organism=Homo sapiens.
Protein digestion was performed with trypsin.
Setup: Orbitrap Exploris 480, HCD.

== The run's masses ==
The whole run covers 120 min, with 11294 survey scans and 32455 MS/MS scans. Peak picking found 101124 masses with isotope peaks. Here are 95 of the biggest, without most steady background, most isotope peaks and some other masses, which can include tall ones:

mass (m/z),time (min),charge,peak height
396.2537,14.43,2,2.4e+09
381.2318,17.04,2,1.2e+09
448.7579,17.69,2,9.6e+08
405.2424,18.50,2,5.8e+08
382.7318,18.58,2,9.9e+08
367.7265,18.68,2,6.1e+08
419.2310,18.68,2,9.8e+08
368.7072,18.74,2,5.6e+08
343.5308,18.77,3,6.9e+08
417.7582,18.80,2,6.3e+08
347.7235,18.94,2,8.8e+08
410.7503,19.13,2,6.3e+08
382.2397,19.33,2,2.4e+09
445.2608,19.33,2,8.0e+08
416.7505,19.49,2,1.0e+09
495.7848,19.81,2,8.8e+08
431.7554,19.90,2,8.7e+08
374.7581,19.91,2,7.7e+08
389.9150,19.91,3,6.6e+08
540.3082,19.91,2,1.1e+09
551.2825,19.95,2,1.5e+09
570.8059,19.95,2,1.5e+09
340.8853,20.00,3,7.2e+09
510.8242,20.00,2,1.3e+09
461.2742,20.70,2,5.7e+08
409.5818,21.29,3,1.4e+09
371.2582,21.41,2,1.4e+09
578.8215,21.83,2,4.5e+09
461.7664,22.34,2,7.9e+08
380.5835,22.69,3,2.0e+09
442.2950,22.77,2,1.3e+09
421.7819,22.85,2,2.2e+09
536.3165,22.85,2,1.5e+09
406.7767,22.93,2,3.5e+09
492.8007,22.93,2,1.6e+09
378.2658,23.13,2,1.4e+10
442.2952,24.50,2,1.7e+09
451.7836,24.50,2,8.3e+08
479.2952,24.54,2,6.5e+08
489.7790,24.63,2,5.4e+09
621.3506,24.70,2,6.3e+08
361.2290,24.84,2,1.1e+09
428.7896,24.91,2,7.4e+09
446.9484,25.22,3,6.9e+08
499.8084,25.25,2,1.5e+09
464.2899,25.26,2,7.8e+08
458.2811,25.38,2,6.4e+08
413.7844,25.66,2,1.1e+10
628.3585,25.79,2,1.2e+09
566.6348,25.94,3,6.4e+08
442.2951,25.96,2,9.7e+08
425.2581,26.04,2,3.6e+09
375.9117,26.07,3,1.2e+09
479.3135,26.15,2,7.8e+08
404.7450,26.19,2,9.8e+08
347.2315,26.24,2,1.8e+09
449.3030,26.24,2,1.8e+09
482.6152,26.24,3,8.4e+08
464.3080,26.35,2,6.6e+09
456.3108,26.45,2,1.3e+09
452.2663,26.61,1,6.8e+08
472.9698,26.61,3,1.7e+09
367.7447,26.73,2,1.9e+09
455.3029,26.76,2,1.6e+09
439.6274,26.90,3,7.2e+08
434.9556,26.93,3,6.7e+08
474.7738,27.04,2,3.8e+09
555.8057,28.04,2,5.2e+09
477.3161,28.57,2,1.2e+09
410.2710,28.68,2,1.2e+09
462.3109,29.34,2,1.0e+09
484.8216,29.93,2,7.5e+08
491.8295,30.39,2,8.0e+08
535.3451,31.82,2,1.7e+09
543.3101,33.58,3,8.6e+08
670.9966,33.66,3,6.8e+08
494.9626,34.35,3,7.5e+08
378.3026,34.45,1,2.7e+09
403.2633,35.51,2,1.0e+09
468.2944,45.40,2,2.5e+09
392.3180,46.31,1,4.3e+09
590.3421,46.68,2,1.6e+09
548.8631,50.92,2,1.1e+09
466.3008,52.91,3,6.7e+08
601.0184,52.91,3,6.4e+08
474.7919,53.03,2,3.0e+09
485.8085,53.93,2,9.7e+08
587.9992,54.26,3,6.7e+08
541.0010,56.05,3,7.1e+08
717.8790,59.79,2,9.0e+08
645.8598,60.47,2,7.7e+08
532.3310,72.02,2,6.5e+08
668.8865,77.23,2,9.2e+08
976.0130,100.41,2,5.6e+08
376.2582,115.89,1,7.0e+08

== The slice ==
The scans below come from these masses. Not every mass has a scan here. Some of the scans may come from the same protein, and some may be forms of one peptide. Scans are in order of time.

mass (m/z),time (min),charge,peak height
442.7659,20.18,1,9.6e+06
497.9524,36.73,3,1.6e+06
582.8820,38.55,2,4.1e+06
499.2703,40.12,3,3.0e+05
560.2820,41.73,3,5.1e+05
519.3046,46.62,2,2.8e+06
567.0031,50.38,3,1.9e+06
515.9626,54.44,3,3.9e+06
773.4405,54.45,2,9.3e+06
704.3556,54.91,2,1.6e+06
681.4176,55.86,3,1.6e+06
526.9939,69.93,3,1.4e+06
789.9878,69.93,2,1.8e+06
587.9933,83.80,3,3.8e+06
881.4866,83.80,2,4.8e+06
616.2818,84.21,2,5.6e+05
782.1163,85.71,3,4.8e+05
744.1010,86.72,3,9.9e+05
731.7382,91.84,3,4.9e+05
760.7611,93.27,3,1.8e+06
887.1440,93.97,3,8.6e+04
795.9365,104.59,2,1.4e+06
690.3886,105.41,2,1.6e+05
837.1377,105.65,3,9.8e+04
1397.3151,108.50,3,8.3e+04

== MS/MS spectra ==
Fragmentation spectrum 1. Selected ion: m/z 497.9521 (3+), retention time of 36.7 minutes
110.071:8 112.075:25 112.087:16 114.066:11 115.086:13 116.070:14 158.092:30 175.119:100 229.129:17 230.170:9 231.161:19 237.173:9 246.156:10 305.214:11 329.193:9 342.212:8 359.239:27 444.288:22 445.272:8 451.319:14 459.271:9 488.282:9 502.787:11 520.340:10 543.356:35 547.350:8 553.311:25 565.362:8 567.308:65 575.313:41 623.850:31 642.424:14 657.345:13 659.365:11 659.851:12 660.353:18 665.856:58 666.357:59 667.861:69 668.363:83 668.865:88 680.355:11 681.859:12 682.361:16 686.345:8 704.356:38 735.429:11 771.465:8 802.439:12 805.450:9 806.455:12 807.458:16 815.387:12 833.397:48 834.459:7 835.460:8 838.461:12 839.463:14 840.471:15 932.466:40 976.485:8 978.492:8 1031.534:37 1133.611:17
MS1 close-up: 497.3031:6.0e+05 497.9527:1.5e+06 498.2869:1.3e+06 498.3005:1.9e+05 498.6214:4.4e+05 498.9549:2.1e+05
Call: [+304.2071]-RVVEESELAR
How sure: 99%
Protein: Complement component C9 (C9, P02748)
Fragment assignments:
110.071 8 ?
112.075 25 ?
112.087 16 imm R-NH3
114.066 11 ?
115.086 13 ?
116.070 14 ?
158.092 30 y1-NH3
175.119 100 y1
229.129 17 y2-NH3
230.170 9 ?
231.161 19 b1^2
237.173 9 ?
246.156 10 y2
305.214 11 whole tag
329.193 9 ?
342.212 8 y3-NH3
359.239 27 y3
444.288 22 ?
445.272 8 ?
451.319 14 ?
459.271 9 b5^2
488.282 9 y4
502.787 11 b6^2
520.340 10 ?
543.356 35 b2-NH3
547.350 8 ?
553.311 25 ?
565.362 8 ?
567.308 65 b7^2
575.313 41 y5
623.850 31 b8^2
642.424 14 b3-NH3
657.345 13 ?
659.365 11 b9^2
659.851 12 ?
660.353 18 ?
665.856 58 ?
666.357 59 ?
667.861 69 ?
668.363 83 ?
668.865 88 ?
680.355 11 ?
681.859 12 ?
682.361 16 ?
686.345 8 y6-H2O
704.356 38 y6
735.429 11 ?
771.465 8 b4-NH3
802.439 12 ?
805.450 9 ?
806.455 12 ?
807.458 16 ?
815.387 12 y7-H2O
833.397 48 y7
834.459 7 ?
835.460 8 ?
838.461 12 ?
839.463 14 ?
840.471 15 ?
932.466 40 y8
976.485 8 ?
978.492 8 ?
1031.534 37 y9
1133.611 17 b7

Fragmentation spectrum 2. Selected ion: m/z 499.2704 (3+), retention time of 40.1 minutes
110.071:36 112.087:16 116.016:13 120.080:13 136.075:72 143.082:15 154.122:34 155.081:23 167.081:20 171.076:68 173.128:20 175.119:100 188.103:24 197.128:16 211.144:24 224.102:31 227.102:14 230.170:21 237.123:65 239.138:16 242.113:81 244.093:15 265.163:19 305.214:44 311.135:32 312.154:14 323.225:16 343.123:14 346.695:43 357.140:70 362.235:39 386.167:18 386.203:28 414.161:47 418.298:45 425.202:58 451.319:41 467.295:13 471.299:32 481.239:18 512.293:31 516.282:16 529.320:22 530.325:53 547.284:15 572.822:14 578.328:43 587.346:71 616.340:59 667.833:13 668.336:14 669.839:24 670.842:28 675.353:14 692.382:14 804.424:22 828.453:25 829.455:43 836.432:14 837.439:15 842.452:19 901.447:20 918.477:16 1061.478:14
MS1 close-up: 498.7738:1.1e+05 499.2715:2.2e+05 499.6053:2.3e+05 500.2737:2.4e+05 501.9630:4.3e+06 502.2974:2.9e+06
Call: [+304.2071]-LC[+57.0215]PEYPTRR
How sure: 98%
Protein: P2X purinoceptor 7 (P2RX7, Q99572)
Fragment assignments:
110.071 36 ?
112.087 16 imm R-NH3
116.016 13 ?
120.080 13 ?
136.075 72 imm Y
143.082 15 ?
154.122 34 ?
155.081 23 ?
167.081 20 ?
171.076 68 ?
173.128 20 ?
175.119 100 y1
188.103 24 ?
197.128 16 ?
211.144 24 ?
224.102 31 ?
227.102 14 ?
230.170 21 ?
237.123 65 ?
239.138 16 ?
242.113 81 ?
244.093 15 ?
265.163 19 y4^2
305.214 44 whole tag
311.135 32 ?
312.154 14 ?
323.225 16 ?
343.123 14 ?
346.695 43 y5^2
357.140 70 ?
362.235 39 ?
386.167 18 ?
386.203 28 ?
414.161 47 ?
418.298 45 b1
425.202 58 ?
451.319 41 ?
467.295 13 ?
471.299 32 ?
481.239 18 ?
512.293 31 y4-NH3
516.282 16 ?
529.320 22 y4
530.325 53 ?
547.284 15 ?
572.822 14 ?
578.328 43 b2
587.346 71 ?
616.340 59 ?
667.833 13 ?
668.336 14 ?
669.839 24 ?
670.842 28 ?
675.353 14 y5-NH3
692.382 14 y5
804.424 22 b4
828.453 25 ?
829.455 43 ?
836.432 14 ?
837.439 15 ?
842.452 19 ?
901.447 20 y7-NH3
918.477 16 y7
1061.478 14 y8-NH3

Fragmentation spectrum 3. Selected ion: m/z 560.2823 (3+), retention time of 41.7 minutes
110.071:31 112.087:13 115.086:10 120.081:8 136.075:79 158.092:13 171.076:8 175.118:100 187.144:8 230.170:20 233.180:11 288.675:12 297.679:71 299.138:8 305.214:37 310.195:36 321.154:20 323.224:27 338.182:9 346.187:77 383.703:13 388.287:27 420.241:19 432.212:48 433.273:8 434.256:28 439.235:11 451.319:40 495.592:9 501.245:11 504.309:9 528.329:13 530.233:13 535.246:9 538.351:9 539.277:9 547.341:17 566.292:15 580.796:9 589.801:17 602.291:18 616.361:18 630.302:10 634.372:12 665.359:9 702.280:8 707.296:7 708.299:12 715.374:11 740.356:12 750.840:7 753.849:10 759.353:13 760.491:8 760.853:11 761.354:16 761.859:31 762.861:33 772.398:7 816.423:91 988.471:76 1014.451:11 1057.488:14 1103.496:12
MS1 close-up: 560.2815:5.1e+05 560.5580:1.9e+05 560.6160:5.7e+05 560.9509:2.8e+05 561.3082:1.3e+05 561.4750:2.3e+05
Call: [+304.2071]-DRDGN[+0.9840]TLTYYR
How sure: 99%
Protein: Complement component C9 (C9, P02748)
Fragment assignments:
110.071 31 ?
112.087 13 imm R-NH3
115.086 10 ?
120.081 8 ?
136.075 79 imm Y
158.092 13 y1-NH3
171.076 8 ?
175.118 100 y1
187.144 8 ?
230.170 20 ?
233.180 11 ?
288.675 12 b2^2
297.679 71 ?
299.138 8 ?
305.214 37 whole tag
310.195 36 ?
321.154 20 y2-NH3
323.224 27 ?
338.182 9 y2
346.187 77 b3^2
383.703 13 ?
388.287 27 ?
420.241 19 b1
432.212 48 b5^2
433.273 8 ?
434.256 28 ?
439.235 11 ?
451.319 40 ?
495.592 9 ?
501.245 11 y3
504.309 9 ?
528.329 13 ?
530.233 13 ?
535.246 9 ?
538.351 9 ?
539.277 9 b7^2
547.341 17 ?
566.292 15 ?
580.796 9 b8-H2O^2
589.801 17 b8^2
602.291 18 y4
616.361 18 ?
630.302 10 y10^2
634.372 12 ?
665.359 9 ?
702.280 8 ?
707.296 7 ?
708.299 12 ?
715.374 11 y5
740.356 12 ?
750.840 7 ?
753.849 10 ?
759.353 13 ?
760.491 8 ?
760.853 11 ?
761.354 16 ?
761.859 31 ?
762.861 33 ?
772.398 7 ?
816.423 91 y6
988.471 76 y8
1014.451 11 ?
1057.488 14 ?
1103.496 12 y9

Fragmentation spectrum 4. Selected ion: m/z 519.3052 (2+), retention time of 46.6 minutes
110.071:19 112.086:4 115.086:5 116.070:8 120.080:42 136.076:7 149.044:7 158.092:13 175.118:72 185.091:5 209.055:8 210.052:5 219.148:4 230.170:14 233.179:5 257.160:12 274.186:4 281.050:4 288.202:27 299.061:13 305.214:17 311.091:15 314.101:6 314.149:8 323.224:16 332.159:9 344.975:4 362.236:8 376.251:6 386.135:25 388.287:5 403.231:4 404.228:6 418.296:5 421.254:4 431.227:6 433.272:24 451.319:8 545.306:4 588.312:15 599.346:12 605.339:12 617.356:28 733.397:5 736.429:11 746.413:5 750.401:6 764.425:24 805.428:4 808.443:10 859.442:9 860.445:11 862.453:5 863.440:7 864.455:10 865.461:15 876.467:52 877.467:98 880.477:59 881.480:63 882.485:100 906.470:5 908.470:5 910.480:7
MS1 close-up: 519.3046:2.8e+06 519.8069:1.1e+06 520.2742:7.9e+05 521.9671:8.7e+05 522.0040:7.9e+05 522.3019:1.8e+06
Call: [+304.2071]-GAPSFVR
How sure: 95%
Protein: Eukaryotic translation initiation factor 2A (EIF2A, Q9BY44)
Fragment assignments:
110.071 19 ?
112.086 4 imm R-NH3
115.086 5 ?
116.070 8 ?
120.080 42 imm F
136.076 7 ?
149.044 7 ?
158.092 13 y1-NH3
175.118 72 y1
185.091 5 ?
209.055 8 ?
210.052 5 ?
219.148 4 ?
230.170 14 ?
233.179 5 ?
257.160 12 y2-NH3
274.186 4 y2
281.050 4 ?
288.202 27 ?
299.061 13 ?
305.214 17 whole tag
311.091 15 ?
314.101 6 ?
314.149 8 PSF-H2O internal
323.224 16 ?
332.159 9 PSF internal
344.975 4 ?
362.236 8 b1
376.251 6 ?
386.135 25 ?
388.287 5 ?
403.231 4 ?
404.228 6 y3-NH3
418.296 5 ?
421.254 4 y3
431.227 6 PSFV internal
433.272 24 b2
451.319 8 ?
545.306 4 ?
588.312 15 y5-NH3
599.346 12 b4-H2O
605.339 12 y5
617.356 28 b4
733.397 5 ?
736.429 11 a5
746.413 5 b5-H2O
750.401 6 ?
764.425 24 b5
805.428 4 ?
808.443 10 ?
859.442 9 ?
860.445 11 ?
862.453 5 ?
863.440 7 ?
864.455 10 ?
865.461 15 ?
876.467 52 ?
877.467 98 ?
880.477 59 ?
881.480 63 ?
882.485 100 ?
906.470 5 ?
908.470 5 ?
910.480 7 ?

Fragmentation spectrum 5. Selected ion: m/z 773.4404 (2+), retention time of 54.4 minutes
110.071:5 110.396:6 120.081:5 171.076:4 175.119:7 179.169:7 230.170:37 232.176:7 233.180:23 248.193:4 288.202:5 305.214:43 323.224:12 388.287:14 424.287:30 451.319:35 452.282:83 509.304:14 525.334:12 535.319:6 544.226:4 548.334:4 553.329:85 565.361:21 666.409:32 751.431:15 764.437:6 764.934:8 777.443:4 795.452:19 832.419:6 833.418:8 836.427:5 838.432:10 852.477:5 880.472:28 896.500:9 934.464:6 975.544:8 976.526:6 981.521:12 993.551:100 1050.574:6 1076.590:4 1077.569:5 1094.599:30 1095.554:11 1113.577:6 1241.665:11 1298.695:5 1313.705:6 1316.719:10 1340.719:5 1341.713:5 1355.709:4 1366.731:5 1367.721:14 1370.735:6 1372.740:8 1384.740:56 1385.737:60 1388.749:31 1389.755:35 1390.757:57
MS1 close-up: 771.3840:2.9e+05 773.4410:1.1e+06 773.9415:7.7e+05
Call: [+304.2071]-FTPTETNK[+304.2071]
How sure: 99%
Protein: Complement component C9 (C9, P02748)
Fragment assignments:
110.071 5 ?
110.396 6 ?
120.081 5 imm F
171.076 4 ?
175.119 7 ?
179.169 7 ?
230.170 37 ?
232.176 7 ?
233.180 23 ?
248.193 4 ?
288.202 5 ?
305.214 43 whole tag
323.224 12 ?
388.287 14 ?
424.287 30 a1
451.319 35 y1
452.282 83 b1
509.304 14 ?
525.334 12 a2
535.319 6 b2-H2O
544.226 4 ?
548.334 4 y2-NH3
553.329 85 b2
565.361 21 y2
666.409 32 y3
751.431 15 b4
764.437 6 prec-H2O^2
764.934 8 prec-NH3^2
777.443 4 y4-H2O
795.452 19 y4
832.419 6 ?
833.418 8 ?
836.427 5 ?
838.432 10 ?
852.477 5 a5
880.472 28 b5
896.500 9 y5
934.464 6 ?
975.544 8 y6-H2O
976.526 6 y6-NH3
981.521 12 b6
993.551 100 y6
1050.574 6 ?
1076.590 4 y7-H2O
1077.569 5 ?
1094.599 30 y7
1095.554 11 b7
1113.577 6 ?
1241.665 11 ?
1298.695 5 ?
1313.705 6 ?
1316.719 10 ?
1340.719 5 ?
1341.713 5 ?
1355.709 4 ?
1366.731 5 ?
1367.721 14 ?
1370.735 6 ?
1372.740 8 ?
1384.740 56 ?
1385.737 60 ?
1388.749 31 ?
1389.755 35 ?
1390.757 57 ?

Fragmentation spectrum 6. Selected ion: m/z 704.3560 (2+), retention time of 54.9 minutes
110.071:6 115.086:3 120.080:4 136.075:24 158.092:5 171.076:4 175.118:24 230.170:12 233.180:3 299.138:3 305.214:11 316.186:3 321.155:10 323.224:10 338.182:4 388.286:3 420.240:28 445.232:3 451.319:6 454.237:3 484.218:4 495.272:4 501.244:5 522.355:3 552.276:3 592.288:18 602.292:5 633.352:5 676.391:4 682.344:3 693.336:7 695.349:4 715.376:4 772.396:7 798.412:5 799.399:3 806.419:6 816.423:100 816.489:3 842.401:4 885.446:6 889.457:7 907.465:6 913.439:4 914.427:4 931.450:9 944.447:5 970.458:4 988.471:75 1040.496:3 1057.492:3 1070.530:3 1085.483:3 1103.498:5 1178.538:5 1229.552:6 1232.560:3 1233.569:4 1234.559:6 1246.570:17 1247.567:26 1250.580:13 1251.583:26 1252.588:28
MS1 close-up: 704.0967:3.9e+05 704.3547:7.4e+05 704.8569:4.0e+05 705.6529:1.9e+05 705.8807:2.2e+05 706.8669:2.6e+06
Compared with scan 3, this peptide measures about 271.13 Da lighter. The peaks in common include that scan's b1, y1, y2, y3, y4, y5, y6 and y8.
Call: [+304.2071]-DGN[+0.9840]TLTYYR
How sure: 99%
Protein: Complement component C9 (C9, P02748)
Fragment assignments:
110.071 6 ?
115.086 3 ?
120.080 4 ?
136.075 24 imm Y
158.092 5 y1-NH3
171.076 4 ?
175.118 24 y1
230.170 12 ?
233.180 3 ?
299.138 3 ?
305.214 11 whole tag
316.186 3 TLT internal
321.155 10 y2-NH3
323.224 10 ?
338.182 4 y2
388.286 3 ?
420.240 28 b1
445.232 3 ?
451.319 6 ?
454.237 3 ?
484.218 4 y3-NH3
495.272 4 ?
501.244 5 y3
522.355 3 ?
552.276 3 ?
592.288 18 b3
602.292 5 y4
633.352 5 ?
676.391 4 ?
682.344 3 ?
693.336 7 b4
695.349 4 prec-H2O^2
715.376 4 y5
772.396 7 ?
798.412 5 y6-H2O
799.399 3 y6-NH3
806.419 6 b5
816.423 100 y6
816.489 3 ?
842.401 4 ?
885.446 6 ?
889.457 7 b6-H2O
907.465 6 b6
913.439 4 y7-H2O
914.427 4 y7-NH3
931.450 9 y7
944.447 5 ?
970.458 4 y8-H2O
988.471 75 y8
1040.496 3 ?
1057.492 3 ?
1070.530 3 b7
1085.483 3 ?
1103.498 5 ?
1178.538 5 ?
1229.552 6 ?
1232.560 3 ?
1233.569 4 ?
1234.559 6 ?
1246.570 17 ?
1247.567 26 ?
1250.580 13 ?
1251.583 26 ?
1252.588 28 ?

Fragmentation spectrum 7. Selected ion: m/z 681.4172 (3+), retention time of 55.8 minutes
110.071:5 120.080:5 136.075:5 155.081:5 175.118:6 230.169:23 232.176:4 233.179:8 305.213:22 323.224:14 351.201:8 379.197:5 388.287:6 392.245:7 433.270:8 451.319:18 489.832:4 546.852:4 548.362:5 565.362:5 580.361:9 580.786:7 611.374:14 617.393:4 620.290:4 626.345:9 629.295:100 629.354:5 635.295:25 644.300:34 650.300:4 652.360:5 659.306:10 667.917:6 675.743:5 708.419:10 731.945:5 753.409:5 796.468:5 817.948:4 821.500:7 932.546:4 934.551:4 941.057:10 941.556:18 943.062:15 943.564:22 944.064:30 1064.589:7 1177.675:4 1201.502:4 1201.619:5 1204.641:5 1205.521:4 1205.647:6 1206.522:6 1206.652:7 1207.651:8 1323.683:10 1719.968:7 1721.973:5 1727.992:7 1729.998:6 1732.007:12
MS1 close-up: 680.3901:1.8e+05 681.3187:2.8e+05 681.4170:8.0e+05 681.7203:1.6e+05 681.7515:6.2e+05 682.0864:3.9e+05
Call: [+304.2071]-QLEK[+304.2071]NQLEK[+304.2071]
How sure: 50%
Other contenders: another sequence or form, 50%
Protein: Eukaryotic translation initiation factor 2A (EIF2A, Q9BY44), if the peptide is right
Fragment assignments:
110.071 5 ?
120.080 5 ?
136.075 5 ?
155.081 5 ?
175.118 6 ?
230.169 23 ?
232.176 4 ?
233.179 8 ?
305.213 22 whole tag
323.224 14 ?
351.201 8 ?
379.197 5 ?
388.287 6 ?
392.245 7 ?
433.270 8 b1
451.319 18 y1
489.832 4 ?
546.852 4 ?
548.362 5 ?
565.362 5 ?
580.361 9 y2
580.786 7 ?
611.374 14 b5^2
617.393 4 ?
620.290 4 ?
626.345 9 ?
629.295 100 ?
629.354 5 ?
635.295 25 ?
644.300 34 ?
650.300 4 ?
652.360 5 ?
659.306 10 ?
667.917 6 ?
675.743 5 prec-NH3^3
708.419 10 ?
731.945 5 b7^2
753.409 5 ?
796.468 5 b8^2
817.948 4 ?
821.500 7 y4
932.546 4 ?
934.551 4 ?
941.057 10 ?
941.556 18 ?
943.062 15 ?
943.564 22 ?
944.064 30 ?
1064.589 7 ?
1177.675 4 ?
1201.502 4 ?
1201.619 5 ?
1204.641 5 ?
1205.521 4 ?
1205.647 6 ?
1206.522 6 ?
1206.652 7 ?
1207.651 8 ?
1323.683 10 ?
1719.968 7 ?
1721.973 5 ?
1727.992 7 ?
1729.998 6 ?
1732.007 12 ?

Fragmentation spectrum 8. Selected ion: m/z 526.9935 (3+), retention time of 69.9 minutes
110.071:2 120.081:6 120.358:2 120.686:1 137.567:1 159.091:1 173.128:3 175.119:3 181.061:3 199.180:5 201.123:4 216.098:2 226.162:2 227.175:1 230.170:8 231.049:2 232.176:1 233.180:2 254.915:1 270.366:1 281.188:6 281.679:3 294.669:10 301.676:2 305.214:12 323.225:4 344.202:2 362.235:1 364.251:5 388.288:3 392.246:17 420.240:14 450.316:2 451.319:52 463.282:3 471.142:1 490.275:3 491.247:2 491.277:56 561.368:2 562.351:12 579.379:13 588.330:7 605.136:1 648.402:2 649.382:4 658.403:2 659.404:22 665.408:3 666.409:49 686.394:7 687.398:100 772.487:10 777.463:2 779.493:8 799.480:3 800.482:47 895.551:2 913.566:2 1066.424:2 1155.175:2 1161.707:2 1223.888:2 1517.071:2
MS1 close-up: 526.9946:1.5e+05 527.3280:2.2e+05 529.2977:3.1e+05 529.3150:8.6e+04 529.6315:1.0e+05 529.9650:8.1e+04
Call: [+304.2071]-DAPVLISQK[+304.2071]
How sure: 99%
Protein: Complement component C9 (C9, P02748)
Fragment assignments:
110.071 2 ?
120.081 6 ?
120.358 2 ?
120.686 1 ?
137.567 1 ?
159.091 1 ?
173.128 3 IS-CO internal
175.119 3 ?
181.061 3 ?
199.180 5 LI-CO internal
201.123 4 IS internal
216.098 2 SQ internal
226.162 2 y1^2
227.175 1 LI internal
230.170 8 ?
231.049 2 ?
232.176 1 ?
233.180 2 ?
254.915 1 ?
270.366 1 ?
281.188 6 ?
281.679 3 y2-NH3^2
294.669 10 ?
301.676 2 ?
305.214 12 whole tag
323.225 4 ?
344.202 2 ?
362.235 1 ?
364.251 5 ?
388.288 3 ?
392.246 17 a1
420.240 14 b1
450.316 2 ?
451.319 52 y1
463.282 3 a2
471.142 1 ?
490.275 3 ?
491.247 2 ?
491.277 56 b2
561.368 2 y2-H2O
562.351 12 y2-NH3
579.379 13 y2
588.330 7 b3
605.136 1 ?
648.402 2 y3-H2O
649.382 4 y3-NH3
658.403 2 ?
659.404 22 a4
665.408 3 ?
666.409 49 y3
686.394 7 ?
687.398 100 b4
772.487 10 a5
777.463 2 ?
779.493 8 y4
799.480 3 ?
800.482 47 b5
895.551 2 b6-H2O
913.566 2 b6
1066.424 2 ?
1155.175 2 ?
1161.707 2 ?
1223.888 2 ?
1517.071 2 ?

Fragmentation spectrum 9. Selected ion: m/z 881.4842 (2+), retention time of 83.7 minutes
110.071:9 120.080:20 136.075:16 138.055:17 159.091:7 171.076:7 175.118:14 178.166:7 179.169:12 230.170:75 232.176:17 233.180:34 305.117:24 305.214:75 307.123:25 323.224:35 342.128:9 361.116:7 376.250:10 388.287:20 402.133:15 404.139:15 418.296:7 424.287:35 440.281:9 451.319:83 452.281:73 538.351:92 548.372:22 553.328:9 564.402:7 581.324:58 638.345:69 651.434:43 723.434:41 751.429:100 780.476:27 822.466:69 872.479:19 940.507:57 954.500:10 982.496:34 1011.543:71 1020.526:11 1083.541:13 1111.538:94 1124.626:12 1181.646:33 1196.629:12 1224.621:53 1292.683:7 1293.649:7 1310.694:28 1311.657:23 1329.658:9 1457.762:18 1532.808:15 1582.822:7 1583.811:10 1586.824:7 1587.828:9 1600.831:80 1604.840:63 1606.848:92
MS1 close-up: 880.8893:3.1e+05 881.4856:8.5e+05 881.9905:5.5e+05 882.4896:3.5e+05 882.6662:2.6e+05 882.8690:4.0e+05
Call: [+304.2071]-FEGIAC[+57.0215]EISK[+304.2071]
How sure: 99%
Protein: Complement component C9 (C9, P02748)
Fragment assignments:
110.071 9 ?
120.080 20 imm F
136.075 16 ?
138.055 17 ?
159.091 7 ?
171.076 7 ?
175.118 14 ?
178.166 7 ?
179.169 12 ?
230.170 75 ?
232.176 17 ?
233.180 34 ?
305.117 24 ?
305.214 75 whole tag
307.123 25 ?
323.224 35 ?
342.128 9 ?
361.116 7 AC[+57.0215]E internal
376.250 10 ?
388.287 20 ?
402.133 15 ?
404.139 15 ?
418.296 7 ?
424.287 35 a1
440.281 9 ?
451.319 83 y1
452.281 73 b1
538.351 92 y2
548.372 22 ?
553.328 9 a2
564.402 7 ?
581.324 58 b2
638.345 69 b3
651.434 43 y3
723.434 41 a4
751.429 100 b4
780.476 27 y4
822.466 69 b5
872.479 19 prec-H2O^2
940.507 57 y5
954.500 10 a6
982.496 34 b6
1011.543 71 y6
1020.526 11 ?
1083.541 13 a7
1111.538 94 b7
1124.626 12 y7
1181.646 33 y8
1196.629 12 a8
1224.621 53 b8
1292.683 7 y9-H2O
1293.649 7 b9-H2O
1310.694 28 y9
1311.657 23 b9
1329.658 9 ?
1457.762 18 ?
1532.808 15 ?
1582.822 7 ?
1583.811 10 ?
1586.824 7 ?
1587.828 9 ?
1600.831 80 ?
1604.840 63 ?
1606.848 92 ?

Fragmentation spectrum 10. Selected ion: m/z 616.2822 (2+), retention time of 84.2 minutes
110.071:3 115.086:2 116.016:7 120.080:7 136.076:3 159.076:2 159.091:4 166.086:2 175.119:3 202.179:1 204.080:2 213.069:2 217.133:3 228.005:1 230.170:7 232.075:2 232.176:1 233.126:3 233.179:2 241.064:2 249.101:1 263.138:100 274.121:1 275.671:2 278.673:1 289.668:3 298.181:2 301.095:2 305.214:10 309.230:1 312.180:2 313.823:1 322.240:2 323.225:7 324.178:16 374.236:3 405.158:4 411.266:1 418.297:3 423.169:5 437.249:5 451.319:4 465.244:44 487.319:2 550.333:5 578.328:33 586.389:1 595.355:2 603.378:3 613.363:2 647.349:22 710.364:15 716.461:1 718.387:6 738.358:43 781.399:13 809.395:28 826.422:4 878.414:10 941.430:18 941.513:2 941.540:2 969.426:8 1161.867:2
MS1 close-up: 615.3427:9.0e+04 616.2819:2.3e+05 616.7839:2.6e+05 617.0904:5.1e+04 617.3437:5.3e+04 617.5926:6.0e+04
Call: [+304.2071]-C[+57.0215]LC[+57.0215]AC[+57.0215]PF
How sure: 98%
Protein: Complement component C9 (C9, P02748)
Fragment assignments:
110.071 3 ?
115.086 2 ?
116.016 7 ?
120.080 7 imm F
136.076 3 ?
159.076 2 ?
159.091 4 ?
166.086 2 y1
175.119 3 ?
202.179 1 ?
204.080 2 C[+57.0215]A-CO internal
213.069 2 ?
217.133 3 ?
228.005 1 ?
230.170 7 ?
232.075 2 C[+57.0215]A internal
232.176 1 ?
233.126 3 ?
233.179 2 ?
241.064 2 ?
249.101 1 ?
263.138 100 y2
274.121 1 LC[+57.0215] internal
275.671 2 ?
278.673 1 ?
289.668 3 ?
298.181 2 ?
301.095 2 ?
305.214 10 whole tag
309.230 1 ?
312.180 2 ?
313.823 1 ?
322.240 2 ?
323.225 7 ?
324.178 16 ?
374.236 3 ?
405.158 4 y3-H2O
411.266 1 ?
418.297 3 ?
423.169 5 y3
437.249 5 a1
451.319 4 ?
465.244 44 b1
487.319 2 ?
550.333 5 a2
578.328 33 b2
586.389 1 ?
595.355 2 ?
603.378 3 ?
613.363 2 ?
647.349 22 ?
710.364 15 a3
716.461 1 ?
718.387 6 ?
738.358 43 b3
781.399 13 a4
809.395 28 b4
826.422 4 ?
878.414 10 ?
941.430 18 a5
941.513 2 ?
941.540 2 ?
969.426 8 b5
1161.867 2 ?

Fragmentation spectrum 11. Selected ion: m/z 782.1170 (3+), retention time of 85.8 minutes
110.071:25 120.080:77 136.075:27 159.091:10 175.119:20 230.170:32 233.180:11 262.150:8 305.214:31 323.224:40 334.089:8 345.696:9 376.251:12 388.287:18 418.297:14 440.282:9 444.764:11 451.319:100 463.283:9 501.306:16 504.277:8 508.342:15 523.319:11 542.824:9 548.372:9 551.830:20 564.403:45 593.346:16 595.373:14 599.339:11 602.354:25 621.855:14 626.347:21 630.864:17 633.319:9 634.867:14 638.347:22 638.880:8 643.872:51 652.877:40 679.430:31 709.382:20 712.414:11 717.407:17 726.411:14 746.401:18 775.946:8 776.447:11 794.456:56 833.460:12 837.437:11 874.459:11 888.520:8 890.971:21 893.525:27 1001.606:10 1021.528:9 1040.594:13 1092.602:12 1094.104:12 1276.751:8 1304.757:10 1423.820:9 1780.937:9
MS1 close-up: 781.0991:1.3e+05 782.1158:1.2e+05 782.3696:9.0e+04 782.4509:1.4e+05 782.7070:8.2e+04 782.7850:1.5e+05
Call: [+304.2071]-NRDVVLTTTFVDDIK[+304.2071]
How sure: 99%
Protein: Complement component C9 (C9, P02748)
Fragment assignments:
110.071 25 ?
120.080 77 imm F
136.075 27 ?
159.091 10 ?
175.119 20 ?
230.170 32 ?
233.180 11 ?
262.150 8 ?
305.214 31 whole tag
323.224 40 ?
334.089 8 ?
345.696 9 b3^2
376.251 12 ?
388.287 18 ?
418.297 14 ?
440.282 9 ?
444.764 11 b5^2
451.319 100 y1
463.283 9 ?
501.306 16 b6^2
504.277 8 ?
508.342 15 ?
523.319 11 ?
542.824 9 b7-H2O^2
548.372 9 ?
551.830 20 b7^2
564.403 45 y2
593.346 16 b8-H2O^2
595.373 14 ?
599.339 11 ?
602.354 25 b8^2
621.855 14 ?
626.347 21 ?
630.864 17 ?
633.319 9 ?
634.867 14 ?
638.347 22 ?
638.880 8 ?
643.872 51 b9-H2O^2
652.877 40 b9^2
679.430 31 y3
709.382 20 ?
712.414 11 ?
717.407 17 b10-H2O^2
726.411 14 b10^2
746.401 18 ?
775.946 8 b11^2
776.447 11 prec-NH3^3
794.456 56 y4
833.460 12 b12^2
837.437 11 ?
874.459 11 ?
888.520 8 b5
890.971 21 b13^2
893.525 27 y5
1001.606 10 b6
1021.528 9 ?
1040.594 13 y6
1092.602 12 ?
1094.104 12 ?
1276.751 8 a9
1304.757 10 b9
1423.820 9 ?
1780.937 9 b13

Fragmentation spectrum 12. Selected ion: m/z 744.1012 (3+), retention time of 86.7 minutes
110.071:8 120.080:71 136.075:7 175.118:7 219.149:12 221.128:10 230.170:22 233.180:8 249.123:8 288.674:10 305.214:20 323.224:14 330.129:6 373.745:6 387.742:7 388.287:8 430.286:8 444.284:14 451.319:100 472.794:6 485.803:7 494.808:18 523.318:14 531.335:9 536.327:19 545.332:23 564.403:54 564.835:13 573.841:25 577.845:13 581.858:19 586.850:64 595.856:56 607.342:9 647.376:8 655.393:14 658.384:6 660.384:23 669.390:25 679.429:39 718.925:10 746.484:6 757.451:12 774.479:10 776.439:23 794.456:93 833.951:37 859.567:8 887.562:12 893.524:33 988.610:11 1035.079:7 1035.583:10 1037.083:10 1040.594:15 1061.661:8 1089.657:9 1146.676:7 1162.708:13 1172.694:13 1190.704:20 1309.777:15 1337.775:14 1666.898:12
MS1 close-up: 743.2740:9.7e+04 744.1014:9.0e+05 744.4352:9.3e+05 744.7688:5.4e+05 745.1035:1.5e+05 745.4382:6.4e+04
Relative to scan 11, the neutral mass is about 114.05 Da lighter. Shared peaks include that scan's y1, y2, y3, y4, y5 and y6. Shifted by that mass, divided by the ion's charge: scan 11's b3^2 to 288.67 (b2^2 here), b5 to 774.48 (b4 here), b5^2 to 387.74 (b4^2 here), b6 to 887.56 (b5 here), b6^2 to 444.28 (b5^2 here).
Call: [+304.2071]-RDVVLTTTFVDDIK[+304.2071]
How sure: 99%
Protein: Complement component C9 (C9, P02748)
Fragment assignments:
110.071 8 ?
120.080 71 imm F
136.075 7 ?
175.118 7 ?
219.149 12 ?
221.128 10 TF-CO internal
230.170 22 ?
233.180 8 ?
249.123 8 TF internal
288.674 10 b2^2
305.214 20 whole tag
323.224 14 ?
330.129 6 VDD internal
373.745 6 ?
387.742 7 b4^2
388.287 8 ?
430.286 8 ?
444.284 14 b5^2
451.319 100 y1
472.794 6 ?
485.803 7 b6-H2O^2
494.808 18 b6^2
523.318 14 ?
531.335 9 ?
536.327 19 b7-H2O^2
545.332 23 b7^2
564.403 54 y2
564.835 13 ?
573.841 25 ?
577.845 13 ?
581.858 19 ?
586.850 64 b8-H2O^2
595.856 56 b8^2
607.342 9 ?
647.376 8 ?
655.393 14 ?
658.384 6 b3-NH3
660.384 23 b9-H2O^2
669.390 25 b9^2
679.429 39 y3
718.925 10 b10^2
746.484 6 a4
757.451 12 b4-NH3
774.479 10 b4
776.439 23 b11^2
794.456 93 y4
833.951 37 b12^2
859.567 8 a5
887.562 12 b5
893.524 33 y5
988.610 11 b6
1035.079 7 ?
1035.583 10 ?
1037.083 10 ?
1040.594 15 y6
1061.661 8 a7
1089.657 9 b7
1146.676 7 ?
1162.708 13 a8
1172.694 13 b8-H2O
1190.704 20 b8
1309.777 15 a9
1337.775 14 b9
1666.898 12 b12

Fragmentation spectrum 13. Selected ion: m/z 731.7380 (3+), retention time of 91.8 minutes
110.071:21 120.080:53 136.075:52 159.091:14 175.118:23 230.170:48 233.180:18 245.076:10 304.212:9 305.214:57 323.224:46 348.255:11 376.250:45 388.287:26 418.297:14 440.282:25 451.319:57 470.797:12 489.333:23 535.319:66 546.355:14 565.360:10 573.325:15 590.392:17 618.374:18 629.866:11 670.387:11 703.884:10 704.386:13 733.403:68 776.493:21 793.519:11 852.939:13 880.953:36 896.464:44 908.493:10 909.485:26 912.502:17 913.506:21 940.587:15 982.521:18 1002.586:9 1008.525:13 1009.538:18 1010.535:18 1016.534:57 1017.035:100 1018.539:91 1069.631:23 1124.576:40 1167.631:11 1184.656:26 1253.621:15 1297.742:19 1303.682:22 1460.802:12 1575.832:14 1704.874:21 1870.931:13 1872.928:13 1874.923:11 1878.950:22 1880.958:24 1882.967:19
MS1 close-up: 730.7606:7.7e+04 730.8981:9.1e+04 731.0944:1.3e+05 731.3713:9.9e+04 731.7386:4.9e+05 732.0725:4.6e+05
Call: [+304.2071]-AIEDYIN[+0.9840]EFSVRK[+304.2071]
How sure: 99%
Protein: Complement component C9 (C9, P02748)
Fragment assignments:
110.071 21 ?
120.080 53 imm F
136.075 52 imm Y
159.091 14 ?
175.118 23 ?
230.170 48 ?
233.180 18 ?
245.076 10 ED internal
304.212 9 y2^2
305.214 57 whole tag
323.224 46 ?
348.255 11 a1
376.250 45 b1
388.287 26 ?
418.297 14 ?
440.282 25 ?
451.319 57 y1
470.797 12 y5^2
489.333 23 b2
535.319 66 y6^2
546.355 14 ?
565.360 10 ?
573.325 15 ?
590.392 17 ?
618.374 18 b3
629.866 11 ?
670.387 11 ?
703.884 10 ?
704.386 13 ?
733.403 68 b4
776.493 21 y4-NH3
793.519 11 y4
852.939 13 y11^2
880.953 36 ?
896.464 44 b5
908.493 10 ?
909.485 26 y12^2
912.502 17 ?
913.506 21 ?
940.587 15 y5
982.521 18 ?
1002.586 9 ?
1008.525 13 ?
1009.538 18 ?
1010.535 18 ?
1016.534 57 ?
1017.035 100 ?
1018.539 91 ?
1069.631 23 y6
1124.576 40 b7
1167.631 11 y7-NH3
1184.656 26 y7
1253.621 15 b8
1297.742 19 y8
1303.682 22 ?
1460.802 12 y9
1575.832 14 y10
1704.874 21 y11
1870.931 13 ?
1872.928 13 ?
1874.923 11 ?
1878.950 22 ?
1880.958 24 ?
1882.967 19 ?

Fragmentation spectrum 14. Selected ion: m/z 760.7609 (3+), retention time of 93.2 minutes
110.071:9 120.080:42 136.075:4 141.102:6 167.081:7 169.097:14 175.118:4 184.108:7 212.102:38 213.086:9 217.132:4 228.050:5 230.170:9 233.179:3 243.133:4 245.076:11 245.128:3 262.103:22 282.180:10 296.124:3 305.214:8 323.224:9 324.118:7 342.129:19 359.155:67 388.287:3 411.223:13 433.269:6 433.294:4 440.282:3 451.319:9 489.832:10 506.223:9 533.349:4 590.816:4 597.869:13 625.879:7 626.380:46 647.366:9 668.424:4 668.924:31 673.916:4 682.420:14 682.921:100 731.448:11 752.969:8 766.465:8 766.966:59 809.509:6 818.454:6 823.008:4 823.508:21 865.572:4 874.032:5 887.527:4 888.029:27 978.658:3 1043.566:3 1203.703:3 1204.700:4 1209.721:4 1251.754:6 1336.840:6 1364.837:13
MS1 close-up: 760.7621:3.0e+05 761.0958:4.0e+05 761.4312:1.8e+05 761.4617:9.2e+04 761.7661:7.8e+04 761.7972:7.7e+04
Call: [+304.2071]-QK[+304.2071]ISEGLPALEFPNE
How sure: 99%
Protein: Complement component C9 (C9, P02748)
Fragment assignments:
110.071 9 ?
120.080 42 imm F
136.075 4 ?
141.102 6 PA-CO internal
167.081 7 ?
169.097 14 PA internal
175.118 4 ?
184.108 7 PN-CO internal
212.102 38 PN internal
213.086 9 ?
217.132 4 FP-CO internal
228.050 5 ?
230.170 9 ?
233.179 3 ?
243.133 4 LE internal
245.076 11 y2-NH3
245.128 3 FP internal
262.103 22 y2
282.180 10 LPA internal
296.124 3 ?
305.214 8 whole tag
323.224 9 ?
324.118 7 ?
342.129 19 y3-NH3
359.155 67 y3
388.287 3 ?
411.223 13 PALE internal
433.269 6 b1
433.294 4 b2^2
440.282 3 ?
451.319 9 ?
489.832 10 b3^2
506.223 9 y4
533.349 4 b4^2
590.816 4 ?
597.869 13 b5^2
625.879 7 ?
626.380 46 b6^2
647.366 9 ?
668.424 4 ?
668.924 31 ?
673.916 4 b7-H2O^2
682.420 14 ?
682.921 100 b7^2
731.448 11 b8^2
752.969 8 ?
766.465 8 ?
766.966 59 b9^2
809.509 6 ?
818.454 6 ?
823.008 4 ?
823.508 21 b10^2
865.572 4 b2
874.032 5 ?
887.527 4 ?
888.029 27 b11^2
978.658 3 b3
1043.566 3 ?
1203.703 3 ?
1204.700 4 ?
1209.721 4 ?
1251.754 6 b6
1336.840 6 a7
1364.837 13 b7

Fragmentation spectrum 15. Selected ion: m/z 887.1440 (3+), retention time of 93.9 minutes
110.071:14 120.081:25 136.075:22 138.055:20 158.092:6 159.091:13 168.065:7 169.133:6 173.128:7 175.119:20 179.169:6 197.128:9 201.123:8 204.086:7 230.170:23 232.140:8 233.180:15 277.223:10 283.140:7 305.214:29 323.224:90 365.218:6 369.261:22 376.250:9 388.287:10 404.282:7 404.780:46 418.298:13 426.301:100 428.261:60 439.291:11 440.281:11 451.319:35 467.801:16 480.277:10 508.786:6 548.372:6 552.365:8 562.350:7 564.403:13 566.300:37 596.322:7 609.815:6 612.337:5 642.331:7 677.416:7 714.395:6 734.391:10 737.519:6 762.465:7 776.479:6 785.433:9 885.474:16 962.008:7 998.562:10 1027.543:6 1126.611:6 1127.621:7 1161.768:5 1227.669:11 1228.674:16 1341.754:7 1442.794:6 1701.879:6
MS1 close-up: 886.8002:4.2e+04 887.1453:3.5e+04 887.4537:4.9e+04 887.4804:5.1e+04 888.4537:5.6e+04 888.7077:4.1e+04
Call: [+304.2071]-K[+304.2071]AC[+47.9847]GDSTLTQITAGLDPVGR
How sure: 90%
Protein: Guanine nucleotide-binding protein G(I)/G(S)/G(T) subunit beta-2 (GNB2, P62879)
Fragment assignments:
110.071 14 ?
120.081 25 ?
136.075 22 ?
138.055 20 ?
158.092 6 y1-NH3
159.091 13 ?
168.065 7 ?
169.133 6 ?
173.128 7 ?
175.119 20 y1
179.169 6 ?
197.128 9 ?
201.123 8 ?
204.086 7 ?
230.170 23 ?
232.140 8 y2
233.180 15 ?
277.223 10 ?
283.140 7 ?
305.214 29 whole tag
323.224 90 ?
365.218 6 ?
369.261 22 b1^2
376.250 9 ?
388.287 10 ?
404.282 7 ?
404.780 46 b2^2
418.298 13 ?
426.301 100 ?
428.261 60 y4
439.291 11 ?
440.281 11 ?
451.319 35 ?
467.801 16 ?
480.277 10 b3^2
508.786 6 b4^2
548.372 6 ?
552.365 8 ?
562.350 7 ?
564.403 13 ?
566.300 37 b5^2
596.322 7 ?
609.815 6 b6^2
612.337 5 ?
642.331 7 ?
677.416 7 ?
714.395 6 ?
734.391 10 ?
737.519 6 b1
762.465 7 ?
776.479 6 ?
785.433 9 ?
885.474 16 y9
962.008 7 ?
998.562 10 y10
1027.543 6 ?
1126.611 6 y11
1127.621 7 y11 isotope
1161.768 5 ?
1227.669 11 y12
1228.674 16 y12 isotope
1341.754 7 ?
1442.794 6 ?
1701.879 6 ?

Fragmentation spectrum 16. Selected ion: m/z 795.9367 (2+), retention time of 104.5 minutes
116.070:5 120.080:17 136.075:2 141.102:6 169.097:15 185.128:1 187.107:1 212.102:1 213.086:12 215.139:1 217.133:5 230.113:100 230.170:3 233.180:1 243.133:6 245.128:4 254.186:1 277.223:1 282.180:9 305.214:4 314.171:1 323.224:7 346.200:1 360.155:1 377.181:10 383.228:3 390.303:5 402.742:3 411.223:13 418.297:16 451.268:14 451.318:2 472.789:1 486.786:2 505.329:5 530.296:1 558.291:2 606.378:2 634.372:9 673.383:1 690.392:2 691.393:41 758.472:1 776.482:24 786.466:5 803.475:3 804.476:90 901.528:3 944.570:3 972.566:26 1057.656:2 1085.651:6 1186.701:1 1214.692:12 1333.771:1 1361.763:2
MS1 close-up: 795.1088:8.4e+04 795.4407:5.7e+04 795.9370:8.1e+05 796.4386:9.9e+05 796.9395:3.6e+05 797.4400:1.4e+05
Call: [+304.2071]-ISEGLPALEFPN
How sure: 99%
Protein: Complement component C9 (C9, P02748)
Fragment assignments:
116.070 5 ?
120.080 17 imm F
136.075 2 ?
141.102 6 PA-CO internal
169.097 15 PA internal
185.128 1 AL internal
187.107 1 ?
212.102 1 y2-H2O
213.086 12 y2-NH3
215.139 1 LE-CO internal
217.133 5 FP-CO internal
230.113 100 y2
230.170 3 ?
233.180 1 ?
243.133 6 LE internal
245.128 4 FP internal
254.186 1 ?
277.223 1 ?
282.180 9 LPA internal
305.214 4 whole tag
314.171 1 ALE internal
323.224 7 ?
346.200 1 ?
360.155 1 y3-NH3
377.181 10 y3
383.228 3 ?
390.303 5 a1
402.742 3 ?
411.223 13 PALE internal
418.297 16 b1
451.268 14 ?
451.318 2 ?
472.789 1 ?
486.786 2 ?
505.329 5 b2
530.296 1 ?
558.291 2 PALEF internal
606.378 2 a3
634.372 9 b3
673.383 1 b4-H2O
690.392 2 ?
691.393 41 b4
758.472 1 ?
776.482 24 a5
786.466 5 b5-H2O
803.475 3 ?
804.476 90 b5
901.528 3 b6
944.570 3 a7
972.566 26 b7
1057.656 2 a8
1085.651 6 b8
1186.701 1 a9
1214.692 12 b9
1333.771 1 a10
1361.763 2 b10

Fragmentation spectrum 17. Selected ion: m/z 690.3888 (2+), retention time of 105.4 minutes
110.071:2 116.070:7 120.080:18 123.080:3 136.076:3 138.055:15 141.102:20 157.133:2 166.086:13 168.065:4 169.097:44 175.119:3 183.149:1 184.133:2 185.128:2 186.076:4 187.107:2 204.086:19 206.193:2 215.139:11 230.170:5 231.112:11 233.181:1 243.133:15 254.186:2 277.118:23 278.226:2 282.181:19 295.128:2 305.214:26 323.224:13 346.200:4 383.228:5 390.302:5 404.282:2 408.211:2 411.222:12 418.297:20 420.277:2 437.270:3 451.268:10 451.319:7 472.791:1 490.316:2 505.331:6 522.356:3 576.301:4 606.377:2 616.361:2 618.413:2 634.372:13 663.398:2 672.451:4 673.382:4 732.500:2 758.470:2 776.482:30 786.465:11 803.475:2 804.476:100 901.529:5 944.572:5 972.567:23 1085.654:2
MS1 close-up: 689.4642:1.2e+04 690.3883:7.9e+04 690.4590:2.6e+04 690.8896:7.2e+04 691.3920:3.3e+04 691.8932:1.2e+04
Relative to scan 16, this peptide measures about 211.10 Da lighter. Recurring here: scan 16's b1, b2, b3, b5, b6, b7 and b8. Moved by the same mass: that scan's y3 to 166.09 (y1 here).
Call: [+304.2071]-ISEGLPALEF
How sure: 99%
Protein: Complement component C9 (C9, P02748)
Fragment assignments:
110.071 2 ?
116.070 7 ?
120.080 18 imm F
123.080 3 ?
136.076 3 ?
138.055 15 ?
141.102 20 PA-CO internal
157.133 2 AL-CO internal
166.086 13 y1
168.065 4 ?
169.097 44 PA internal
175.119 3 ?
183.149 1 ?
184.133 2 ?
185.128 2 AL internal
186.076 4 ?
187.107 2 ?
204.086 19 ?
206.193 2 ?
215.139 11 LE-CO internal
230.170 5 ?
231.112 11 ?
233.181 1 ?
243.133 15 LE internal
254.186 2 ?
277.118 23 y2-H2O
278.226 2 ?
282.181 19 LPA internal
295.128 2 y2
305.214 26 whole tag
323.224 13 ?
346.200 4 ?
383.228 5 ?
390.302 5 a1
404.282 2 ?
408.211 2 y3
411.222 12 PALE internal
418.297 20 b1
420.277 2 ?
437.270 3 ?
451.268 10 ?
451.319 7 ?
472.791 1 ?
490.316 2 ?
505.331 6 b2
522.356 3 ?
576.301 4 y5
606.377 2 a3
616.361 2 b3-H2O
618.413 2 ?
634.372 13 b3
663.398 2 ?
672.451 4 ?
673.382 4 b4-H2O
732.500 2 ?
758.470 2 ?
776.482 30 a5
786.465 11 b5-H2O
803.475 2 ?
804.476 100 b5
901.529 5 b6
944.572 5 a7
972.567 23 b7
1085.654 2 b8

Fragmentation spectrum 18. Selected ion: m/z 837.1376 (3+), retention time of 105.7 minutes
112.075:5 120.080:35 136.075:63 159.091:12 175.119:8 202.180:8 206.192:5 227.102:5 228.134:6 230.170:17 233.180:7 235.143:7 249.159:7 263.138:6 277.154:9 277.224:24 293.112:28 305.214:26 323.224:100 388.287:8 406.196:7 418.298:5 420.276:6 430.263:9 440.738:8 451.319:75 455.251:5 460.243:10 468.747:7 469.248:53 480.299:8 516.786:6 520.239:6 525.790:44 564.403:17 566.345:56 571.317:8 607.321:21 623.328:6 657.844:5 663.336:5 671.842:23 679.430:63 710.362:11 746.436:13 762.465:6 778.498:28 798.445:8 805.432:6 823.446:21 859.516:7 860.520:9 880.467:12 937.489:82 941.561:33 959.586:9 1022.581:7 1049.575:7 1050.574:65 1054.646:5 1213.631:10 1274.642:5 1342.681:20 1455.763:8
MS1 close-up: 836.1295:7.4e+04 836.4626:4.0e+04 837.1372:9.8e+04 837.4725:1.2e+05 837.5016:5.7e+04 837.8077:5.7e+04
Call: [+304.2071]-SSSGSLGGLYELIYVLDK[+304.2071]
How sure: 99%
Protein: Complement component C9 (C9, P02748)
Fragment assignments:
112.075 5 ?
120.080 35 ?
136.075 63 imm Y
159.091 12 ?
175.119 8 ?
202.180 8 ?
206.192 5 ?
227.102 5 ?
228.134 6 LGG internal
230.170 17 ?
233.180 7 ?
235.143 7 YV-CO internal
249.159 7 LY-CO internal
263.138 6 YV internal
277.154 9 LY internal
277.224 24 ?
293.112 28 YE internal
305.214 26 whole tag
323.224 100 ?
388.287 8 ?
406.196 7 LYE internal
418.298 5 ?
420.276 6 ?
430.263 9 ?
440.738 8 ?
451.319 75 y1
455.251 5 ?
460.243 10 ?
468.747 7 ?
469.248 53 ?
480.299 8 ?
516.786 6 ?
520.239 6 ?
525.790 44 ?
564.403 17 ?
566.345 56 y2
571.317 8 ?
607.321 21 ?
623.328 6 b4
657.844 5 ?
663.336 5 ?
671.842 23 ?
679.430 63 y3
710.362 11 b5
746.436 13 ?
762.465 6 ?
778.498 28 y4
798.445 8 ?
805.432 6 b6-H2O
823.446 21 b6
859.516 7 ?
860.520 9 ?
880.467 12 b7
937.489 82 b8
941.561 33 y5
959.586 9 ?
1022.581 7 a9
1049.575 7 ?
1050.574 65 b9
1054.646 5 y6
1213.631 10 b10
1274.642 5 ?
1342.681 20 b11
1455.763 8 b12

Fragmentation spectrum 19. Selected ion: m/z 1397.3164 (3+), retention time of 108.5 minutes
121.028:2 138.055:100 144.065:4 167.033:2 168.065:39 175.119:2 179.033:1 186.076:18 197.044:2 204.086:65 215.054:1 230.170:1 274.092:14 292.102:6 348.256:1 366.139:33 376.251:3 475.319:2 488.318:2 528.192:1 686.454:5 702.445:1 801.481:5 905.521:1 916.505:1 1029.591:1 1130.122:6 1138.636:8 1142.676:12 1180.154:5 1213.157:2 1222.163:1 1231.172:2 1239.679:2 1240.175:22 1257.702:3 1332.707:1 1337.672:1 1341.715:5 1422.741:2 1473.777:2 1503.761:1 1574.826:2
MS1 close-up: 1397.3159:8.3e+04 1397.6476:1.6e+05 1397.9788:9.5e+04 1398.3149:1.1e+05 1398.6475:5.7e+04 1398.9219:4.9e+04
Call: not identified

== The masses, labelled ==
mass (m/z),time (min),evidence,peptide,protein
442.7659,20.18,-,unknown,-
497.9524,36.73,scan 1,[+304.2071]-RVVEESELAR,C9
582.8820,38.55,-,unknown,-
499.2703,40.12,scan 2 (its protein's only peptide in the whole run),[+304.2071]-LC[+57.0215]PEYPTRR,P2RX7 (rests on one peptide)
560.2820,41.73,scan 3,[+304.2071]-DRDGN[+0.9840]TLTYYR,C9
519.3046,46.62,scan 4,[+304.2071]-GAPSFVR,EIF2A
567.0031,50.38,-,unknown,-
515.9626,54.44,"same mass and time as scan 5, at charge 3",[+304.2071]-FTPTETNK[+304.2071],C9
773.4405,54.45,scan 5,[+304.2071]-FTPTETNK[+304.2071],C9
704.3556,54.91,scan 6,[+304.2071]-DGN[+0.9840]TLTYYR,C9
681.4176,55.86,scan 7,[+304.2071]-QLEK[+304.2071]NQLEK[+304.2071] (only a guess),"EIF2A, if the peptide is right"
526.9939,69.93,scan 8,[+304.2071]-DAPVLISQK[+304.2071],C9
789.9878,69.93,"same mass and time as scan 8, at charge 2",[+304.2071]-DAPVLISQK[+304.2071],C9
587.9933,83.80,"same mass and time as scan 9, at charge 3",[+304.2071]-FEGIAC[+57.0215]EISK[+304.2071],C9
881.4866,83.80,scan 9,[+304.2071]-FEGIAC[+57.0215]EISK[+304.2071],C9
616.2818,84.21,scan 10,[+304.2071]-C[+57.0215]LC[+57.0215]AC[+57.0215]PF,C9
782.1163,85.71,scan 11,[+304.2071]-NRDVVLTTTFVDDIK[+304.2071],C9
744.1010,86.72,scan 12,[+304.2071]-RDVVLTTTFVDDIK[+304.2071],C9
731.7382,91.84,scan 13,[+304.2071]-AIEDYIN[+0.9840]EFSVRK[+304.2071],C9
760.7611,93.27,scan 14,[+304.2071]-QK[+304.2071]ISEGLPALEFPNE,C9
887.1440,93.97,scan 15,[+304.2071]-K[+304.2071]AC[+47.9847]GDSTLTQITAGLDPVGR,GNB2
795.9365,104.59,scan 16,[+304.2071]-ISEGLPALEFPN,C9
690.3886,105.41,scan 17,[+304.2071]-ISEGLPALEF,C9
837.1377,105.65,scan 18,[+304.2071]-SSSGSLGGLYELIYVLDK[+304.2071],C9
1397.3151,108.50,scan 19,unknown,-

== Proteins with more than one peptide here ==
- Scans 1, 3, 5, 6, 8, 9, 10, 11, 12, 13, 14, 16, 17 and 18: 14 peptides of Complement component C9 (C9, P02748). These scans cover residues 145-154, 184-194, 243-250, 310-324, 347-364, 464-472, 497-509, 526-532 and 534-558 of its 559 residues.